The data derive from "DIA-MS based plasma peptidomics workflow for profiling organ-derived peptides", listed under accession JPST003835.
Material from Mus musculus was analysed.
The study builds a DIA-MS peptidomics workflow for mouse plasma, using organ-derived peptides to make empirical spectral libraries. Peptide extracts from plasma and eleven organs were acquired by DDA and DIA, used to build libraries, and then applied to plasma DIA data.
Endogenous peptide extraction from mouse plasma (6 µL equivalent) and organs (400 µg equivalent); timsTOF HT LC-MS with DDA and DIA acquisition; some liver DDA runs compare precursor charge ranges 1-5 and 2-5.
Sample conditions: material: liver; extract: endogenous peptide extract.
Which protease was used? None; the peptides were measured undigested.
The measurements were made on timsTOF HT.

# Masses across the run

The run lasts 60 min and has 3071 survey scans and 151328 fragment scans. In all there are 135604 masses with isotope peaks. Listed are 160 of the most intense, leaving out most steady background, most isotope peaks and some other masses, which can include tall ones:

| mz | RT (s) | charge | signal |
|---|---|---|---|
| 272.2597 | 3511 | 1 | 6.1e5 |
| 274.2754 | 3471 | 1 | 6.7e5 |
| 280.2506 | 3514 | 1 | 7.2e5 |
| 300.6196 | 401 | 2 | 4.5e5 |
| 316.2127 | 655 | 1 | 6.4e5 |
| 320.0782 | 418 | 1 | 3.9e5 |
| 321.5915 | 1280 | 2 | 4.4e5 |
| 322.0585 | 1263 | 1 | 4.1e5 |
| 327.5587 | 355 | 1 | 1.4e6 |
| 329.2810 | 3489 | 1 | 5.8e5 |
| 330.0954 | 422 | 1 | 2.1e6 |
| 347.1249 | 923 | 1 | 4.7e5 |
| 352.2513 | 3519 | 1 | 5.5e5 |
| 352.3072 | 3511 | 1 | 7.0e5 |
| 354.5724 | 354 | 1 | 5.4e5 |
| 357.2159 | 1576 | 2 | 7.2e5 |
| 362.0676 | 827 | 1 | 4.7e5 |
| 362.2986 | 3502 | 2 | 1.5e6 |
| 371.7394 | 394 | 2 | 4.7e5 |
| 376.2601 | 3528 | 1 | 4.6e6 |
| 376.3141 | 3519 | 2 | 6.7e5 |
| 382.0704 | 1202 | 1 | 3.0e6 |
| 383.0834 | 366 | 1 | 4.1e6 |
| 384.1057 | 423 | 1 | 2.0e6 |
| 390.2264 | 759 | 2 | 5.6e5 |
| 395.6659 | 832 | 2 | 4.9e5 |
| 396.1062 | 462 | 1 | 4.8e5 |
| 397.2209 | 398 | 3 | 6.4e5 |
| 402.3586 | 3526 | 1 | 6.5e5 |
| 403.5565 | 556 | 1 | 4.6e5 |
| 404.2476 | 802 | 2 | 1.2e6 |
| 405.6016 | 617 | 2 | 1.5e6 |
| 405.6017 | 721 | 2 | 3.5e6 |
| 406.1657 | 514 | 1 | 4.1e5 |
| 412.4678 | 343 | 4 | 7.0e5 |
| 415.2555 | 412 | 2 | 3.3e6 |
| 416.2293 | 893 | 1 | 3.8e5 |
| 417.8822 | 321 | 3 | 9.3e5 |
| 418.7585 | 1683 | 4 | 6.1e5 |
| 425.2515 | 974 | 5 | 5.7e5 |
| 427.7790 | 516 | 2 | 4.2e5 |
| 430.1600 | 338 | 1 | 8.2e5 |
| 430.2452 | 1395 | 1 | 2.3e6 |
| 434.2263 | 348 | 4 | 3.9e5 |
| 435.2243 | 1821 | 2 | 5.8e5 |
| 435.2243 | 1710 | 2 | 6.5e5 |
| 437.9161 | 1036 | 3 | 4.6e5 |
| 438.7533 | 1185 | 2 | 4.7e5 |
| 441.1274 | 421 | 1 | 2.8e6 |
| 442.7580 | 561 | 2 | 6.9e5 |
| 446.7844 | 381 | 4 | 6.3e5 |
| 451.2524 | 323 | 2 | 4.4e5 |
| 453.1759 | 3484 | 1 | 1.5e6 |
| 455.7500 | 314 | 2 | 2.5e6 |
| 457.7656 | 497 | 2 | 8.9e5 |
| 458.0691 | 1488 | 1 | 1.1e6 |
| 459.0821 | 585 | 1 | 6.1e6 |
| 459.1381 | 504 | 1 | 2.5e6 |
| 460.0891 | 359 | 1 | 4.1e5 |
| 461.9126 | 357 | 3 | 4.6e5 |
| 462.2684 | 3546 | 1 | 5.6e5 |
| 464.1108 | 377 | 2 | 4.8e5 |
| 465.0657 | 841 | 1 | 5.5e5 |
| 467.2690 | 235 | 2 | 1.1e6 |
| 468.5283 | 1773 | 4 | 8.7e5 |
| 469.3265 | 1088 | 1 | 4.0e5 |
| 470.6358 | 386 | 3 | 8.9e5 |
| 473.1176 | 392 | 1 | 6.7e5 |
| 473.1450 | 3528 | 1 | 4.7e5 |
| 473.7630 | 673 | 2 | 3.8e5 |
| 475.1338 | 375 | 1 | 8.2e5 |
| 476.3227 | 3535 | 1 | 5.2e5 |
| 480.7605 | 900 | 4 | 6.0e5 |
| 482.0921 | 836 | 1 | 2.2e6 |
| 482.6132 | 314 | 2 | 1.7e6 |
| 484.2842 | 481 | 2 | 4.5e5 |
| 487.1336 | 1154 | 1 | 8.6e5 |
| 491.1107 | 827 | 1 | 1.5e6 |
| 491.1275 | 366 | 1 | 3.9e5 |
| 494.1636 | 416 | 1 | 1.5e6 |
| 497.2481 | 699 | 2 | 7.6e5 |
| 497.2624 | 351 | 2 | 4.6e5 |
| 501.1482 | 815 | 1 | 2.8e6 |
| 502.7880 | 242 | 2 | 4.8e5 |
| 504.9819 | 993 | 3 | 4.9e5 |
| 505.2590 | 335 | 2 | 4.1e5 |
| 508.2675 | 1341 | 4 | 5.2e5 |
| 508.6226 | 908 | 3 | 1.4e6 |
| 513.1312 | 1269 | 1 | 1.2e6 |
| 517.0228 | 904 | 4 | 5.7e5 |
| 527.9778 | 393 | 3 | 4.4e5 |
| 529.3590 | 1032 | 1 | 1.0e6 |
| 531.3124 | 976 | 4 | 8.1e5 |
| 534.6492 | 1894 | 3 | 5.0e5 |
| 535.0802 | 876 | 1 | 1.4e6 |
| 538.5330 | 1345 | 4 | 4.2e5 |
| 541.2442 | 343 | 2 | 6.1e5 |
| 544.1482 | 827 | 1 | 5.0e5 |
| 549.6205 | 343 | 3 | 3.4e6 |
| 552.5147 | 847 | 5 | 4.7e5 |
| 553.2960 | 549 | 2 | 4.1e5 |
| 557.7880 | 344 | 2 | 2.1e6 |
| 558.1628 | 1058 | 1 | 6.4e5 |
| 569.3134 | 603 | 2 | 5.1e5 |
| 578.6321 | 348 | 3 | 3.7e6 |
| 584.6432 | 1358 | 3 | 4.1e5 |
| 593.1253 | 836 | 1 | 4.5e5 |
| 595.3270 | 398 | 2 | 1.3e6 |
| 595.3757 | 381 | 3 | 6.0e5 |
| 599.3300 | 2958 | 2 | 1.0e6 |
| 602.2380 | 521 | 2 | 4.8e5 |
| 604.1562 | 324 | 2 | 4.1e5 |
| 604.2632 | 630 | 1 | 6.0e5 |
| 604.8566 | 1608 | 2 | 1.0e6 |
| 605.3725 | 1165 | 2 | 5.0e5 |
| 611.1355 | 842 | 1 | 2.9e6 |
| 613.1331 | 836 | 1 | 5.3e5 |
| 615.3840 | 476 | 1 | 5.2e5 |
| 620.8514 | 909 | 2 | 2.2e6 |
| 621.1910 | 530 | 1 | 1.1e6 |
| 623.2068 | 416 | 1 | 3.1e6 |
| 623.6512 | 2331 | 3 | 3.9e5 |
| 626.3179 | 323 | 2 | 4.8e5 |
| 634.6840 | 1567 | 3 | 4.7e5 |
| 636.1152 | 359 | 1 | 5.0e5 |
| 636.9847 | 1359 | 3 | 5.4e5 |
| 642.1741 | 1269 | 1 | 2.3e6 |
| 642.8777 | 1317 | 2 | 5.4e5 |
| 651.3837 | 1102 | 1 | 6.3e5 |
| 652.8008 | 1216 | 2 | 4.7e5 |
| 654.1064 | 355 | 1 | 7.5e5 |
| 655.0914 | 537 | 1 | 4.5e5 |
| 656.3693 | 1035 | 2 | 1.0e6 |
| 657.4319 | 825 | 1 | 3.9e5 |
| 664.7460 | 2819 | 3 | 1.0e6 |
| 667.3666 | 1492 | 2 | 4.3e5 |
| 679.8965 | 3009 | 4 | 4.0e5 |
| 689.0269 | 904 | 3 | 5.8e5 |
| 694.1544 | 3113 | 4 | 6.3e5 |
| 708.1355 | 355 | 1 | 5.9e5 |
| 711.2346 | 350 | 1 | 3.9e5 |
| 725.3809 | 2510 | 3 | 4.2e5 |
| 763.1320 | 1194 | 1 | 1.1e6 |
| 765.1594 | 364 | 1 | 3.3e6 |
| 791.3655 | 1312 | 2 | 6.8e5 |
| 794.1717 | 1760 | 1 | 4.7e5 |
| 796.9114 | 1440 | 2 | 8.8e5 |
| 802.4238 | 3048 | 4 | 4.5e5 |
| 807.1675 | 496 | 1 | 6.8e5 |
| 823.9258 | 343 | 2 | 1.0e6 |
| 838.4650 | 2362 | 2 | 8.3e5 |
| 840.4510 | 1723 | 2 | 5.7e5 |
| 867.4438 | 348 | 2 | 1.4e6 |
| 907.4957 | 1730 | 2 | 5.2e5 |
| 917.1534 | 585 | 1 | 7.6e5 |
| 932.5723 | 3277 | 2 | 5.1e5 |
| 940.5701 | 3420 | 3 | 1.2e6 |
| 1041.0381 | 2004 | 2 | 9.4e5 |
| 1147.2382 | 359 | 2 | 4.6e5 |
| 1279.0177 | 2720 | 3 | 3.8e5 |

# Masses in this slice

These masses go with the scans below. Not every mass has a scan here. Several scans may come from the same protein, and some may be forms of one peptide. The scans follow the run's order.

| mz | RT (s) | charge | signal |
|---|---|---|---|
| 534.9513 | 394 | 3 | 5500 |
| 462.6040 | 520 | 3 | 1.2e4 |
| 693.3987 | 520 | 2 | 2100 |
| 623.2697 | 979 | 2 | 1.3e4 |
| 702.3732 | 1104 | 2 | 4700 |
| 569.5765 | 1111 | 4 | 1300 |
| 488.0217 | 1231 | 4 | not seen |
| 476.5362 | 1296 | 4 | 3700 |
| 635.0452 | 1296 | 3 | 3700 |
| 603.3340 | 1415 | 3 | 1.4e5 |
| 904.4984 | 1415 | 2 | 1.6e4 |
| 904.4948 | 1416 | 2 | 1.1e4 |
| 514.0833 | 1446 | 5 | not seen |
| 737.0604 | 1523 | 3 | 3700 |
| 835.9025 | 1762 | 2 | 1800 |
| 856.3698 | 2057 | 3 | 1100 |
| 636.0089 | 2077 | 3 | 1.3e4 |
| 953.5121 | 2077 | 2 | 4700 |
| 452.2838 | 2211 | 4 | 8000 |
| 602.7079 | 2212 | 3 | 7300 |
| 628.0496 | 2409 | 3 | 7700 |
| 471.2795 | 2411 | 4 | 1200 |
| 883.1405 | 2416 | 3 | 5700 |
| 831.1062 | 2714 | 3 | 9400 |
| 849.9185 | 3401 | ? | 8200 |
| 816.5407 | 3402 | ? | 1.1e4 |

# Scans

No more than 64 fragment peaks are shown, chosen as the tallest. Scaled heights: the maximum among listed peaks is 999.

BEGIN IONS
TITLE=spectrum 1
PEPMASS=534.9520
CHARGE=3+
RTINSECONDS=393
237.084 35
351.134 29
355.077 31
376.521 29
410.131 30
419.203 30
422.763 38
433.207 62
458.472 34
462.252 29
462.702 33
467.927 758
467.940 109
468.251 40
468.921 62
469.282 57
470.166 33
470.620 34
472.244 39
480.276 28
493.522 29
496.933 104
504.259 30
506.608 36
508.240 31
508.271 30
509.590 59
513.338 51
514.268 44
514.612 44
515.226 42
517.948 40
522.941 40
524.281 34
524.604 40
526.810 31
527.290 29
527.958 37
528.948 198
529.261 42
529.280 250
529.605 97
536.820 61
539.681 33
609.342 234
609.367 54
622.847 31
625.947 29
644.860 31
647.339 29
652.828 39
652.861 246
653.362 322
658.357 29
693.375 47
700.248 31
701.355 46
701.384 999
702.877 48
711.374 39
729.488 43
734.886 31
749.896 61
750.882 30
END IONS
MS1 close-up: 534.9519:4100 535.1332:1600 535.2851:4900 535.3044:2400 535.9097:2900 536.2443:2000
Annotation:
729.488  y6
422.763  y7++ +D
609.342  y10++ +FPE
652.861  y11++ +S
701.384  y12++ +P
467.927  y12+++
526.810  y9-H2O++
527.290  y9-NH3++
515.226  b5-H2O
528.948  precursor-H2O+++
529.280  precursor-NH3+++
653.362  y11++ M+1
Putative peptide: NSPSFPEDAKKRAR
Posterior probability: 0.90

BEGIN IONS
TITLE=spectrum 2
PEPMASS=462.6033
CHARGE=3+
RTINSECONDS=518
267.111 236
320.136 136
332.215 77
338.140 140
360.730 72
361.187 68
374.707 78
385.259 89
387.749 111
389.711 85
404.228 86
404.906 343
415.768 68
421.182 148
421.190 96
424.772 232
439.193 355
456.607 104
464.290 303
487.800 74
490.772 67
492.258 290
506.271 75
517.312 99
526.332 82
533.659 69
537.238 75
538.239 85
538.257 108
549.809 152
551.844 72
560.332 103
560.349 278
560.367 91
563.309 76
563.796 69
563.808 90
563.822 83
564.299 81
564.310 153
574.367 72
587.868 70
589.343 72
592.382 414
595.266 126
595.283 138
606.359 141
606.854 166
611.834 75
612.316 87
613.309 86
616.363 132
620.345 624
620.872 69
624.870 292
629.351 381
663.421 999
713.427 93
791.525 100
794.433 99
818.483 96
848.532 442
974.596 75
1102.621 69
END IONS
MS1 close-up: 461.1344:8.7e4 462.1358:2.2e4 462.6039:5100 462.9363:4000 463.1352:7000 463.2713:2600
Annotation:
464.290  y4
592.382  y5 +K
663.421  y6 +A
332.215  y6++
791.525  y7 +K
848.532  y8 +G
424.772  y8++
560.349  y11++ +ATV
624.870  y12++ +E
267.111  b2 +HE
338.140  b3 +A
439.193  b4 +T
538.257  b5 +V
595.283  b6 +G
563.808  b11++
620.345  b12++ +L
387.749  y7-NH3++
551.844  y11-NH3++
616.363  y12-NH3++
320.136  b3-H2O
421.182  b4-H2O
611.834  b12-NH3++
456.607  precursor-H2O+++
385.259  GKAK internal
404.228  AKGF internal
Putative peptide: HEATVGKAKGFLK
Posterior probability: 0.99

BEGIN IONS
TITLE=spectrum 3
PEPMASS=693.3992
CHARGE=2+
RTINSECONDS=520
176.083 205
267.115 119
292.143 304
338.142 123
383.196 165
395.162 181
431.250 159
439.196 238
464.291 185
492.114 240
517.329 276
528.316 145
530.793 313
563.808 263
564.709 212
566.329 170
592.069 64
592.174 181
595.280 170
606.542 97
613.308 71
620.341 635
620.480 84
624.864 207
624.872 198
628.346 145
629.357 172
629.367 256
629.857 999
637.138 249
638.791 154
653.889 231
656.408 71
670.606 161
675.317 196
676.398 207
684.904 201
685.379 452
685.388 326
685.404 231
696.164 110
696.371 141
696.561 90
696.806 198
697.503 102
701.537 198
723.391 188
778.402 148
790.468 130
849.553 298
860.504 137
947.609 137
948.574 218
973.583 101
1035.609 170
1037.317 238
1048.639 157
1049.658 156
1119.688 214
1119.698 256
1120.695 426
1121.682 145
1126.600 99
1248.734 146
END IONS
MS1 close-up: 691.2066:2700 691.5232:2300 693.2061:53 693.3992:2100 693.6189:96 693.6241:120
Same neutral mass as scan 2, in a different charge state and at about the same time. Shared peaks include that scan's b3, b4, b6, b11++, b12++, y4 and y12++.
Annotation:
464.291  y4
947.609  y9
1048.639  y10 +T
1119.688  y11 +A
1248.734  y12 +E
624.872  y12++
338.142  b3 +HEA
439.196  b4 +T
595.280  b6 +VG
723.391  b7 +K
1126.600  b11
563.808  b11++
620.341  b12++ +L
Putative peptide: HEATVGKAKGFLK
Posterior probability: 0.99

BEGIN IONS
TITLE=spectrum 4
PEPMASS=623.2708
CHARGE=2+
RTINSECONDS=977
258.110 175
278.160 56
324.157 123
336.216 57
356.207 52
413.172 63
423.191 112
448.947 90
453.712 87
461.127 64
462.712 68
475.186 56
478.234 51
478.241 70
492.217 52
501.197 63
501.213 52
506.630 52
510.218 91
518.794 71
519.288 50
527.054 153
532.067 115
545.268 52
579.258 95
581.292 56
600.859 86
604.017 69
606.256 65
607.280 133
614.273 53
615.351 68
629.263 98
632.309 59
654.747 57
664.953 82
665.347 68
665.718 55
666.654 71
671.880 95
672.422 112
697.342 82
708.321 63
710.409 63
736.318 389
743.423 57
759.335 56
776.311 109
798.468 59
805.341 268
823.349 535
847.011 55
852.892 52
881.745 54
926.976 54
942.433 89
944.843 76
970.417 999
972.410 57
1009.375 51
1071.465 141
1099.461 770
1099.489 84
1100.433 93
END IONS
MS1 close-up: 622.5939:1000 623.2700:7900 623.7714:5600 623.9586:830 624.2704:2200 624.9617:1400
Annotation:
423.191  y3 +FEQ
510.218  y4 +S
324.157  b3 +PPE
478.234  b5 +PG
607.280  b6 +E
736.318  b7 +E
823.349  b8 +S
970.417  b9 +F
1099.461  b10 +E
258.110  y2-H2O
492.217  y4-H2O
805.341  b8-H2O
708.321  a7
1071.465  a10
614.273  precursor-H2O++
Putative peptide: PPEPGEESFEQ
Posterior probability: 0.99

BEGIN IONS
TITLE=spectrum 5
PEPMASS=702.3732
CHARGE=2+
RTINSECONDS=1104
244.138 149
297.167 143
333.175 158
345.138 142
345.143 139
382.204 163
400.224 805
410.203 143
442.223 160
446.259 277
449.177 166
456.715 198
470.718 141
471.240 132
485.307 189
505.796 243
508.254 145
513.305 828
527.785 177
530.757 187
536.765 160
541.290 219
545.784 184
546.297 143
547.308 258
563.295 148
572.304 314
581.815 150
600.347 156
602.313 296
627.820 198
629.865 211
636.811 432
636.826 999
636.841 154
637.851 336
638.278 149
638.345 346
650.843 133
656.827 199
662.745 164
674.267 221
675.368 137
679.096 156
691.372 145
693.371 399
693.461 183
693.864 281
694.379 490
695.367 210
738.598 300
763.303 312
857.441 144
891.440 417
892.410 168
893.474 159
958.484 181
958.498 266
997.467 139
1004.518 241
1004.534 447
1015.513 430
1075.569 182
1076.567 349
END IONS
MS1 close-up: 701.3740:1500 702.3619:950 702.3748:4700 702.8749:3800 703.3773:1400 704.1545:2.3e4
Annotation:
446.259  y4
547.308  y5 +T
675.368  y6 +Q
891.440  y8 +SE
1004.518  y9 +I
1075.569  y10 +A
637.851  y12++ +AK
400.224  b4
513.305  b5 +I
600.347  b6 +S
857.441  b8 +EQ
958.484  b9 +T
1015.513  b10 +G
508.254  b10++
572.304  b11++ +K
636.826  b12++ +E
382.204  b4-H2O
471.240  b9-NH3++
563.295  b11-H2O++
627.820  b12-H2O++
485.307  a5
693.371  precursor-H2O++
693.864  precursor-NH3++
345.143  SEQ internal
Putative peptide: [Acetyl]-SAKAISEQTGKEL
Posterior probability: 0.99

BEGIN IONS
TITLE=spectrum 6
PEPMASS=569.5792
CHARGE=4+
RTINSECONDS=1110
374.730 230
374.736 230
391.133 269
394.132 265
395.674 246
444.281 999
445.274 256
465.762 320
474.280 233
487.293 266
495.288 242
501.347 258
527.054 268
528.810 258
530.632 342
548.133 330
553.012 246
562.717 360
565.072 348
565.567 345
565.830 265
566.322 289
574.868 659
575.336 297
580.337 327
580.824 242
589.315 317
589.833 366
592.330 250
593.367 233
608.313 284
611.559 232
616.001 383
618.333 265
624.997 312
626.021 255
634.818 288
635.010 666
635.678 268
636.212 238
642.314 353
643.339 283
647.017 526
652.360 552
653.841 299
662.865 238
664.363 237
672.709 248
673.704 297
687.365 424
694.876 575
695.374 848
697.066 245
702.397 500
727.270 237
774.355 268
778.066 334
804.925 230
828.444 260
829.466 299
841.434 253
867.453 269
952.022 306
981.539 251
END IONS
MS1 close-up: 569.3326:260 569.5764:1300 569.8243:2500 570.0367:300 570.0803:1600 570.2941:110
Annotation:
501.347  y4
444.281  y7++ +MRV
664.363  y11++
702.397  y18+++
527.054  y18++++
374.730  b7++
694.876  b13++
592.330  b16+++ +MRV
952.022  b17++ +Q
635.010  b17+++
672.709  b18+++ +I
565.072  precursor-H2O++++
695.374  b13++ M+1
Putative peptide: GIGHRVKSINNPDMRVQILK
Posterior probability: 0.90

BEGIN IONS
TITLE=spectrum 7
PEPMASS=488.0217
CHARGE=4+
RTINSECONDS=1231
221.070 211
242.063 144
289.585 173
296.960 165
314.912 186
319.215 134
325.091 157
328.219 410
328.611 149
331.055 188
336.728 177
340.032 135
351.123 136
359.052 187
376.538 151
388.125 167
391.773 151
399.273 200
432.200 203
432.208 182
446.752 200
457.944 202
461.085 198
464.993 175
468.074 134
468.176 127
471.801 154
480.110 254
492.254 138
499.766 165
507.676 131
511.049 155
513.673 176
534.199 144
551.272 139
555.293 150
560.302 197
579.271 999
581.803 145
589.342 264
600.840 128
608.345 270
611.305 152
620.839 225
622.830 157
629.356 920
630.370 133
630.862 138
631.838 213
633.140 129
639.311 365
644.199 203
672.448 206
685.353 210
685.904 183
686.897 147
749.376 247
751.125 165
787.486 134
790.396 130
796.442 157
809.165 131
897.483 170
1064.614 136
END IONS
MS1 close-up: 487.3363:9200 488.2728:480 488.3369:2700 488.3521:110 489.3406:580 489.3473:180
Annotation:
672.448  y5
336.728  y5++
787.486  y6 +D
600.840  y9++ +HYL
629.356  y10++ +G
685.904  y11++ +I
432.200  b4
579.271  b5 +F
749.376  b7 +IG
581.803  b10++ +HYL
639.311  b11++ +D
399.273  y3-NH3
328.219  y5-NH3++
620.839  y10-NH3++
551.272  a5
Putative peptide: RSMGFIGHYLDQKRLK
Posterior probability: 0.90

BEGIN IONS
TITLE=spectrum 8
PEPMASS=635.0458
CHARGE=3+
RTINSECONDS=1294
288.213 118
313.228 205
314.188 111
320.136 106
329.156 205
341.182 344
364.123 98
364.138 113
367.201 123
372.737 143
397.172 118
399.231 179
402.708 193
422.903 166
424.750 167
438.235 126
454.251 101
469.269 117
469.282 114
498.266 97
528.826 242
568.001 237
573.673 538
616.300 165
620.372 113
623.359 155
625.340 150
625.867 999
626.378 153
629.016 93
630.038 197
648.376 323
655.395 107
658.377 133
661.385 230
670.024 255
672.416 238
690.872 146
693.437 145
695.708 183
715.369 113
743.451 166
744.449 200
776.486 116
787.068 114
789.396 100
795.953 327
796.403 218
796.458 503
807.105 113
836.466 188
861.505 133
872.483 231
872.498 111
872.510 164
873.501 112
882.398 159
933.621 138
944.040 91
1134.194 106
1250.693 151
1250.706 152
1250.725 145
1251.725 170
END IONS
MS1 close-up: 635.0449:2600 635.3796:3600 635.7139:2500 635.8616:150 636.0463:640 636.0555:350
Annotation:
672.416  y7
743.451  y8 +A
872.498  y9 +E
1250.725  y13
625.867  y13++
661.385  y14++ +A
795.953  y17++ +PTA
573.673  y18+++ +K
313.228  b3 +AIK
655.395  y7-NH3
341.182  PTAA internal
438.235  PTAAP internal
796.458  y17++ M+1
873.501  y9 M+1
1251.725  y13 M+1
Putative peptide: AIKPTAAPPLAEAGAAKGLR
Posterior probability: 0.90

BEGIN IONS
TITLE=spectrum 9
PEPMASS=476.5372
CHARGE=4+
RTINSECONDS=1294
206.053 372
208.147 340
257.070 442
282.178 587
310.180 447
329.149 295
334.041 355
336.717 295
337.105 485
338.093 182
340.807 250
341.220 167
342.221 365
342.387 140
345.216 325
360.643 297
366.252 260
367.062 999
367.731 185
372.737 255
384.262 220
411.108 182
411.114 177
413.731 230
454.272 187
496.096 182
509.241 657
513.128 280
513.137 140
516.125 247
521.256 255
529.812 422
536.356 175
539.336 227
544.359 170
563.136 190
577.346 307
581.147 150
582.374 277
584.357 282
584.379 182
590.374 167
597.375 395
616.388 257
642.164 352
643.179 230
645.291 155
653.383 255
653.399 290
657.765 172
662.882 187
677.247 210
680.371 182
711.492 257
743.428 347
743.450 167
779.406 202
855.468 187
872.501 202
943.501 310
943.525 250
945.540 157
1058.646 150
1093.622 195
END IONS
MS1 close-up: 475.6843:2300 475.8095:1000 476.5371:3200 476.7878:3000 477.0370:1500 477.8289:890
Annotation:
544.359  y5
336.717  y7++ +GA
743.450  y8 +A
872.501  y9 +E
943.525  y10 +A
577.346  y12++ +PL
653.399  b7
855.468  y9-NH3
Putative peptide: AIKPTAAPPLAEAGAAKGLR
Posterior probability: 0.90

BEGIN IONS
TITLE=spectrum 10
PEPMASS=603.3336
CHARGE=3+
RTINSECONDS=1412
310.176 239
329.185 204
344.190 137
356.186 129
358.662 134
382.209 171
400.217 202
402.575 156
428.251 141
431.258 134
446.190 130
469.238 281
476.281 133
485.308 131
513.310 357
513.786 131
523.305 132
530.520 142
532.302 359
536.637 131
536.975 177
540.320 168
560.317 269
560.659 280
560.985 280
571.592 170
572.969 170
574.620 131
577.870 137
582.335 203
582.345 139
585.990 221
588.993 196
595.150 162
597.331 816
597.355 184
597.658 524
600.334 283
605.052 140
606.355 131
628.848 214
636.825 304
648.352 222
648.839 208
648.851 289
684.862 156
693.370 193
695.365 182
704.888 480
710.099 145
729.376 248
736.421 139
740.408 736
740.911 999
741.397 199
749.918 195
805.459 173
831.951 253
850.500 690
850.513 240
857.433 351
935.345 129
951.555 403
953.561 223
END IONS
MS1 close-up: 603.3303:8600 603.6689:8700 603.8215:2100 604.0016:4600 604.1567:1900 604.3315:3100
Relative to scan 5, the neutral mass is about 404.25 Da heavier. The peaks in common include that scan's b4, b5, b6, b8 and b12++. Shifted by that mass: that scan's y4 to 850.500 (y7 here), y5 to 951.555 (y8 here).
Annotation:
310.176  y2 +YK
850.500  y7
951.555  y8 +T
476.281  y8++
648.352  y11++ +SEQ
704.888  y12++ +I
740.408  y13++ +A
536.637  y14+++ +K
560.317  y15+++ +A
329.185  b3 +[Acetyl]-SAK
400.217  b4 +A
513.310  b5 +I
600.334  b6 +S
729.376  b7 +E
857.433  b8 +Q
636.825  b12++
693.370  b13++ +L
749.918  b14++ +L
382.209  b4-H2O
582.335  b6-H2O
356.186  b7-H2O++
684.862  b13-NH3++
740.911  b14-H2O++
741.397  b14-NH3++
485.308  a5
597.331  precursor-H2O+++
597.658  precursor-NH3+++
428.251  GKEL internal
446.190  SEQT internal
536.975  y14+++ M+1
648.851  y11++ M+1
Putative peptide: [Acetyl]-SAKAISEQTGKELLYK
Posterior probability: 0.99

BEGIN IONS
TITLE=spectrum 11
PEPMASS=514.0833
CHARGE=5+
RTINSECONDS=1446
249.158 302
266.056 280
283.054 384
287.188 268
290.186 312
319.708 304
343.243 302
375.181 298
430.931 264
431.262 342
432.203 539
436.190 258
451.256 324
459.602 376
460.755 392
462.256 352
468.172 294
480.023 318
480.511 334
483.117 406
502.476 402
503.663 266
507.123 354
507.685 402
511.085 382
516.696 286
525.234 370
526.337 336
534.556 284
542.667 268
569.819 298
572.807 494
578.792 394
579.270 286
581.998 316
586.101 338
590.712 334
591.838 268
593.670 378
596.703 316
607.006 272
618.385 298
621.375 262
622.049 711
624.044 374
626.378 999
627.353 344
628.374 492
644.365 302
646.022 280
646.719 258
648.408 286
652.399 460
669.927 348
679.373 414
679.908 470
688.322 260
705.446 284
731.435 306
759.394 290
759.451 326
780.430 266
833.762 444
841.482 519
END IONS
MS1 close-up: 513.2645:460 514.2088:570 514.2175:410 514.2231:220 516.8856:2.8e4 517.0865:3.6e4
Annotation:
759.451  y12++
375.181  b3 +RSM
432.203  b4 +G
579.270  b5 +F
Putative peptide: RSMGFIGHYLDQKRLKQGLYR
Posterior probability: 0.90

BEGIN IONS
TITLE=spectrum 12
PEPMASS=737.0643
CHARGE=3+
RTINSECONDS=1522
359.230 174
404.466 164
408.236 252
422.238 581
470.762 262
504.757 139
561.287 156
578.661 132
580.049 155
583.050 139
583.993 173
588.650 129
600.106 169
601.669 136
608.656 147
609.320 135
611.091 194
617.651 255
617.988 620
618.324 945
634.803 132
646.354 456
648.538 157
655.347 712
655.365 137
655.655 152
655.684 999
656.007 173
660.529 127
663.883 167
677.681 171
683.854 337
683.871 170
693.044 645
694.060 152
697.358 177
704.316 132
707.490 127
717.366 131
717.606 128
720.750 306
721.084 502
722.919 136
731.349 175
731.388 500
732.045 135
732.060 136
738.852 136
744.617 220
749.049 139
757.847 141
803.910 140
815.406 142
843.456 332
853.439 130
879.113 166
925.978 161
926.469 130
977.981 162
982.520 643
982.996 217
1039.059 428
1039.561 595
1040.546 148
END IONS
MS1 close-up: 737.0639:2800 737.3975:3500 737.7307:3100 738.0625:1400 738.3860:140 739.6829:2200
Annotation:
359.230  y3 +LLN
683.854  y13++
853.439  y16++ +PNQ
843.456  b7
422.238  b7++
470.762  b8++ +P
925.978  b17++
982.520  b18++ +L
1039.059  b19++ +L
731.388  precursor-NH3+++
1039.561  b19++ M+1
Putative peptide: HRPIPNQPPTAAHTANFLLN
Posterior probability: 0.90

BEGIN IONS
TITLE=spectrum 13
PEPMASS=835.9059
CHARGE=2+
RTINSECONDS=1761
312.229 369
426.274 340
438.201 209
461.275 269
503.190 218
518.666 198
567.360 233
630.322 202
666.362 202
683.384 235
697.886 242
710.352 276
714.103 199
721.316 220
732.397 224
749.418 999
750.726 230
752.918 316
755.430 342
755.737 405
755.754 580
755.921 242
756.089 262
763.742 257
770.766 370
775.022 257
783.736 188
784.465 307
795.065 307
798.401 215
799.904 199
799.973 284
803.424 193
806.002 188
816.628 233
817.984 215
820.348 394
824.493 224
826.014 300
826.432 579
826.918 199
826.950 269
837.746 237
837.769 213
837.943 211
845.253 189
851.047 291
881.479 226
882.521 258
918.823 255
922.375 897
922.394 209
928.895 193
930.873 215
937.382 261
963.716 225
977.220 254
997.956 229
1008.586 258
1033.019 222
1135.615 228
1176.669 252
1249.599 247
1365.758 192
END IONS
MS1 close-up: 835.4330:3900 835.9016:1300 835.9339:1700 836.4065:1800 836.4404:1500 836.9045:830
Annotation:
922.375  y8
312.229  b3 +IVV
426.274  b4 +N
749.418  b7 +PPE
732.397  b7-NH3
Putative peptide: IVVNPPEPGEESFEQ
Posterior probability: 0.60

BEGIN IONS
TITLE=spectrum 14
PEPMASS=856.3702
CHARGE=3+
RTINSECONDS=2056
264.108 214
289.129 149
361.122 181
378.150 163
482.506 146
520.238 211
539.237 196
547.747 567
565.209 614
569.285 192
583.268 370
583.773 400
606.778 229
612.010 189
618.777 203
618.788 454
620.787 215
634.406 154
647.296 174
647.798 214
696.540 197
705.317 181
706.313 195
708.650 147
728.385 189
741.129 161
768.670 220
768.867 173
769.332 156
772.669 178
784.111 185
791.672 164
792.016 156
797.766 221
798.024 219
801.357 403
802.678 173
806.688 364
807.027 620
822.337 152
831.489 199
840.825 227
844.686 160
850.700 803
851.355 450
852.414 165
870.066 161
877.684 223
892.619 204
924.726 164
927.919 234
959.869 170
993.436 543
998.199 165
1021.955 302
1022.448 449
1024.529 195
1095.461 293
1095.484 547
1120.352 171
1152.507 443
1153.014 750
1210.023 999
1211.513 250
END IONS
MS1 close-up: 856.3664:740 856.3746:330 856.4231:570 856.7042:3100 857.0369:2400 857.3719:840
Annotation:
378.150  y3 +NNM
547.747  b9++
583.268  b10++ +A
618.788  b11++ +A
647.296  b12++ +G
927.919  b17++
993.436  b18++ +M
1021.955  b19++ +G
1095.484  b20++ +F
1152.507  b21++ +N
361.122  y3-NH3
565.209  y5-NH3
539.237  b9-NH3++
850.700  precursor-NH3+++
583.773  b10++ M+1
647.798  b12++ M+1
1153.014  b21++ M+1
Putative peptide: SMMRQFQQGAAGNMKGMMGFNNM
Posterior probability: 0.90

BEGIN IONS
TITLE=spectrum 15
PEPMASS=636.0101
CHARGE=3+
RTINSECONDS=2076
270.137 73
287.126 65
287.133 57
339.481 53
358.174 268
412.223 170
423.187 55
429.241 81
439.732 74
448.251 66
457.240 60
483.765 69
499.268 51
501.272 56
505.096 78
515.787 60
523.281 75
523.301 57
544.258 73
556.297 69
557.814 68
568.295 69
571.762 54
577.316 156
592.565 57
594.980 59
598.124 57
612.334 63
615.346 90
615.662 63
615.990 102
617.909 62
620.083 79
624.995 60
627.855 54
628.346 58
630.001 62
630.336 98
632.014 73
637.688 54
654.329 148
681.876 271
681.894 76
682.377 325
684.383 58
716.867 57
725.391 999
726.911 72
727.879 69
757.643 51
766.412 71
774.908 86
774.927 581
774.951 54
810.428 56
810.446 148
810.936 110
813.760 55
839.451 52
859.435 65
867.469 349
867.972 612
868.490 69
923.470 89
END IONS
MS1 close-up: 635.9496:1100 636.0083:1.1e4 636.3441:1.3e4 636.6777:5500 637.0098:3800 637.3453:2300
Annotation:
523.281  y5
654.329  y6 +M
681.876  y12++
725.391  y13++ +S
774.927  y14++ +V
810.446  y15++ +A
867.469  y16++ +N
287.133  b3 +ATN
358.174  b4 +A
457.240  b5 +V
727.879  b14++
439.732  y8-NH3++
568.295  y10-NH3++
716.867  y13-NH3++
766.412  y14-NH3++
630.001  precursor-H2O+++
630.336  precursor-NH3+++
682.377  y12++ M+1
867.972  y16++ M+1
Putative peptide: ATNAVSPLKEQIMAFASK
Posterior probability: 0.90

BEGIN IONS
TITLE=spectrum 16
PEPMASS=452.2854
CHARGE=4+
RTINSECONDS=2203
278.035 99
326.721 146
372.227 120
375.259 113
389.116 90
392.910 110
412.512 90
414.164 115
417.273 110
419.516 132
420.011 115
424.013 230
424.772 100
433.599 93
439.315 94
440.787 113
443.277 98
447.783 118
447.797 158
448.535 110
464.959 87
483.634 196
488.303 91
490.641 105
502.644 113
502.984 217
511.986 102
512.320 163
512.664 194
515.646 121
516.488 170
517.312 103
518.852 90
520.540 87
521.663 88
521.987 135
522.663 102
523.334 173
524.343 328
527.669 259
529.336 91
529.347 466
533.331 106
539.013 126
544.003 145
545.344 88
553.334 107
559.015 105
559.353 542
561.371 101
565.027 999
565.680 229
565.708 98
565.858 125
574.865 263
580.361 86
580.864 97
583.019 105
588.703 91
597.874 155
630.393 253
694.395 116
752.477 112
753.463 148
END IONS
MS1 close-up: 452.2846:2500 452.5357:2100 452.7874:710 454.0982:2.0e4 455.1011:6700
Annotation:
529.347  y4
630.393  y5 +T
565.027  y14+++
524.343  b9++
392.910  b10+++ +E
559.015  b14+++
512.320  y4-NH3
753.463  y12-NH3++
447.783  precursor-H2O++++
Putative peptide: [Acetyl]-AGLPRRIIKETQRLL
Posterior probability: 0.90

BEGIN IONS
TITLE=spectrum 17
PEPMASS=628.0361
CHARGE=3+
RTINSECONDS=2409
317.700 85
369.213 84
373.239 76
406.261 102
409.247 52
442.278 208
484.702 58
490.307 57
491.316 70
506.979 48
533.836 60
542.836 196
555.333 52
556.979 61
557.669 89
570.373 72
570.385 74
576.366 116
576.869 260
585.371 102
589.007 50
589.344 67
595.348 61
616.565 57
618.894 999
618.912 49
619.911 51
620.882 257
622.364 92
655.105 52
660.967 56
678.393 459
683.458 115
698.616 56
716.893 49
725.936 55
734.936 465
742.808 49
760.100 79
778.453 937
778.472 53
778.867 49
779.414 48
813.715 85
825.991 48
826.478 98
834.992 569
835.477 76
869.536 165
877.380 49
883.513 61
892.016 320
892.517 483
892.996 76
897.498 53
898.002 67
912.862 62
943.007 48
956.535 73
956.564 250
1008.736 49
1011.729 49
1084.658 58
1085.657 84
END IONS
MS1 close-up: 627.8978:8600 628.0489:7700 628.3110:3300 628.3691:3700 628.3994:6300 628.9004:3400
Annotation:
442.278  y4
570.373  y5 +K
683.458  y6 +L
869.536  y7 +W
956.564  y8 +S
1084.658  y9 +K
542.836  y9++
620.882  y11++ +GV
678.393  y12++ +D
734.936  y13++ +L
778.453  y14++ +S
834.992  y15++ +L
892.016  y16++ +N
533.836  y9-H2O++
725.936  y13-H2O++
825.991  y15-H2O++
826.478  y15-NH3++
622.364  precursor-NH3+++
892.517  y16++ M+1
Putative peptide: VNLSLDGVKSWLKPRLG
Posterior probability: 0.99

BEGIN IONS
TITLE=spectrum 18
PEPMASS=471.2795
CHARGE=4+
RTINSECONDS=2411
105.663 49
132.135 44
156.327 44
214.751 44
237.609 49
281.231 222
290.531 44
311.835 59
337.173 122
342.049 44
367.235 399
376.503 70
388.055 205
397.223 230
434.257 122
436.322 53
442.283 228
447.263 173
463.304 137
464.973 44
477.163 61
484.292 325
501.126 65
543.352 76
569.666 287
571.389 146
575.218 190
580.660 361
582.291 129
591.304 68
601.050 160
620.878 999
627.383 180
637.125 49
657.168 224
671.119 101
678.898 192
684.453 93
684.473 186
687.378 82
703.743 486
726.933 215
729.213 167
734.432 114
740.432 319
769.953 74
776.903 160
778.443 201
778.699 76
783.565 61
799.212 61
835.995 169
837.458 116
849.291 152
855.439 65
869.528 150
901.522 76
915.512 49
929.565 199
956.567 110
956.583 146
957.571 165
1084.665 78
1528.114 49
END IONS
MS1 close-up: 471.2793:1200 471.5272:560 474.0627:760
Same neutral mass as scan 17, at another charge and at about the same time. Shared peaks include scan 17's y4, y7, y8, y9, y11++ and y14++.
Annotation:
442.283  y4
869.528  y7 +WLK
956.567  y8 +S
1084.665  y9 +K
620.878  y11++ +GV
778.443  y14++ +SLD
769.953  y14-NH3++
Putative peptide: VNLSLDGVKSWLKPRLG
Posterior probability: 0.90

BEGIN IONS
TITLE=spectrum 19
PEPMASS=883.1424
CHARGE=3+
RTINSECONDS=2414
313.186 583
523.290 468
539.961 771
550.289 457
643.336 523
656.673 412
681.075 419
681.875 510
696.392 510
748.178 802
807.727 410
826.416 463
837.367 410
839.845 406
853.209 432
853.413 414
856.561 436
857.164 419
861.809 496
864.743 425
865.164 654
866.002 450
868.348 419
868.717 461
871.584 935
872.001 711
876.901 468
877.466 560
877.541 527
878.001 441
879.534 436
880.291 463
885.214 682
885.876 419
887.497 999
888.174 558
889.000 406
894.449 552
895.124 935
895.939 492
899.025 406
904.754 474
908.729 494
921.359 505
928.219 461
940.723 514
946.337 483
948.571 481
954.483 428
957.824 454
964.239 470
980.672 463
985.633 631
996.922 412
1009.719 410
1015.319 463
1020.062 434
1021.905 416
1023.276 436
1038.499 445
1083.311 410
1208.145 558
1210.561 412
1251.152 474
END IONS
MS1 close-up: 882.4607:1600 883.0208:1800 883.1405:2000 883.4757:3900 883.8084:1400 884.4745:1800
Annotation:
523.290  y5
681.875  y12++
550.289  b10++
643.336  b12++ +VS
1251.152  b23++
877.466  precursor-NH3+++
Putative peptide: RTWGLQATNAVSPLKEQIMAFASK
Posterior probability: 0.60

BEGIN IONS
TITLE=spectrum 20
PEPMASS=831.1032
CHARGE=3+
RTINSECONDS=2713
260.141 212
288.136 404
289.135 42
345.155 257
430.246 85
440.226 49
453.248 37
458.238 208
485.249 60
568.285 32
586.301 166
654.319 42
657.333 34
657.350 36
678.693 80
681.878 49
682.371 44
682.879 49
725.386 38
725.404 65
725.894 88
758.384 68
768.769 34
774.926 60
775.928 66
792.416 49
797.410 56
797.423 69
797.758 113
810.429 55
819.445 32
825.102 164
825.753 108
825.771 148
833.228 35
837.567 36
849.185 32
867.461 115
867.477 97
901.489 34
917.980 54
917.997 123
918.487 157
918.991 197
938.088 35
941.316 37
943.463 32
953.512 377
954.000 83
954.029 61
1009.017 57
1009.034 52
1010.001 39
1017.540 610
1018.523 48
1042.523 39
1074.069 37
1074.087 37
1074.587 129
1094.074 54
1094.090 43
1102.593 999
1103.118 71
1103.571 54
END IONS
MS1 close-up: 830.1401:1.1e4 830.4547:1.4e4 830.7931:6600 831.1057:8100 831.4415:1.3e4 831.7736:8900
Against scan 15, the neutral mass is about 585.28 Da heavier. The peaks in common include that scan's y6, y12++, y13++, y14++, y15++ and y16++. Moved by the same mass: that scan's b4 to 943.463 (b9 here), b5 to 1042.523 (b10 here).
Annotation:
654.319  y6
681.878  y12++
725.386  y13++ +S
774.926  y14++ +V
810.429  y15++ +A
867.461  y16++ +N
917.997  y17++ +T
953.512  y18++ +A
1017.540  y19++ +Q
1074.087  y20++ +L
1102.593  y21++ +G
797.423  y22+++ +W
288.136  b2 +TW
345.155  b3 +G
458.238  b4 +L
586.301  b5 +Q
657.333  b6 +A
758.384  b7 +T
943.463  b9 +NA
1042.523  b10 +V
1094.074  b20++
1009.017  y19-NH3++
440.226  b4-H2O
568.285  b5-H2O
725.404  b14-H2O++
725.894  b14-NH3++
260.141  a2
430.246  a4
825.102  precursor-H2O+++
485.249  WGLQ internal
797.758  y22+++ M+1
Putative peptide: TWGLQATNAVSPLKEQIMAFASK
Posterior probability: 0.99

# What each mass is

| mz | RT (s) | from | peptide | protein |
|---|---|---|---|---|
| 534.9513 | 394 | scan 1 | NSPSFPEDAKKRAR | Gpt2 |
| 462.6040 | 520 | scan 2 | HEATVGKAKGFLK | Acly |
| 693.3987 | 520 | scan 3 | HEATVGKAKGFLK | Acly |
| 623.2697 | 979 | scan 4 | PPEPGEESFEQ | Gpt2 |
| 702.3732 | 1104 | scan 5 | [Acetyl]-SAKAISEQTGKEL | Acly |
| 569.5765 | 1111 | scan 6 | GIGHRVKSINNPDMRVQILK | Acly |
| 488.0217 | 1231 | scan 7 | RSMGFIGHYLDQKRLK | Acly |
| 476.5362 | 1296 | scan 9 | AIKPTAAPPLAEAGAAKGLR | Dlst |
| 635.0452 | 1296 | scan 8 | AIKPTAAPPLAEAGAAKGLR | Dlst |
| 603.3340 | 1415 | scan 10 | [Acetyl]-SAKAISEQTGKELLYK | Acly |
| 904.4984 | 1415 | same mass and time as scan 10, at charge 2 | [Acetyl]-SAKAISEQTGKELLYK | Acly |
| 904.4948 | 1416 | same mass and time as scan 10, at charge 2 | [Acetyl]-SAKAISEQTGKELLYK | Acly |
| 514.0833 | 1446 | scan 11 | RSMGFIGHYLDQKRLKQGLYR | Acly |
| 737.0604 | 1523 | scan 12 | HRPIPNQPPTAAHTANFLLN | Acly |
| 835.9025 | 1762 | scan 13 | IVVNPPEPGEESFEQ (uncertain) | Gpt2, if the peptide is right |
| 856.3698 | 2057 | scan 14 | SMMRQFQQGAAGNMKGMMGFNNM | Srp54 |
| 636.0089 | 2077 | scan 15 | ATNAVSPLKEQIMAFASK | Coq6 |
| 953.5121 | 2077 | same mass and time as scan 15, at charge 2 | ATNAVSPLKEQIMAFASK | Coq6 |
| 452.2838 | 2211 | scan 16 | [Acetyl]-AGLPRRIIKETQRLL | Ube2n |
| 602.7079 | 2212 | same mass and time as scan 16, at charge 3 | [Acetyl]-AGLPRRIIKETQRLL | Ube2n |
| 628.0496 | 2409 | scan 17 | VNLSLDGVKSWLKPRLG | Acly |
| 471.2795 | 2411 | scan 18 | VNLSLDGVKSWLKPRLG | Acly |
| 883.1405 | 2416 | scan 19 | RTWGLQATNAVSPLKEQIMAFASK (uncertain) | Coq6, if the peptide is right |
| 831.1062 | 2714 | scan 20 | TWGLQATNAVSPLKEQIMAFASK | Coq6 |
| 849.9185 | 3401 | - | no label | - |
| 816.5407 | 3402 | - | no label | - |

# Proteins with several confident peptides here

- Scans 1 and 4: 2 peptides of Alanine aminotransferase 2 (Gpt2, Q8BGT5). These scans cover residues 123-136 and 390-400 of its 522 residues. Scan 13 may belong here too.
- Scans 2, 3, 5, 6, 7, 10, 11, 12, 17 and 18: 8 peptides of ATP-citrate synthase (Acly, Q91V92). These scans cover residues 2-17, 74-103, 421-440, 962-981 and 1055-1075 of its 1091 residues.
- Scans 15 and 20: 2 peptides of Ubiquinone biosynthesis monooxygenase COQ6, mitochondrial (Coq6, Q8R1S0). These scans cover residues 454-476 of its 476 residues. Scan 19 may belong here too.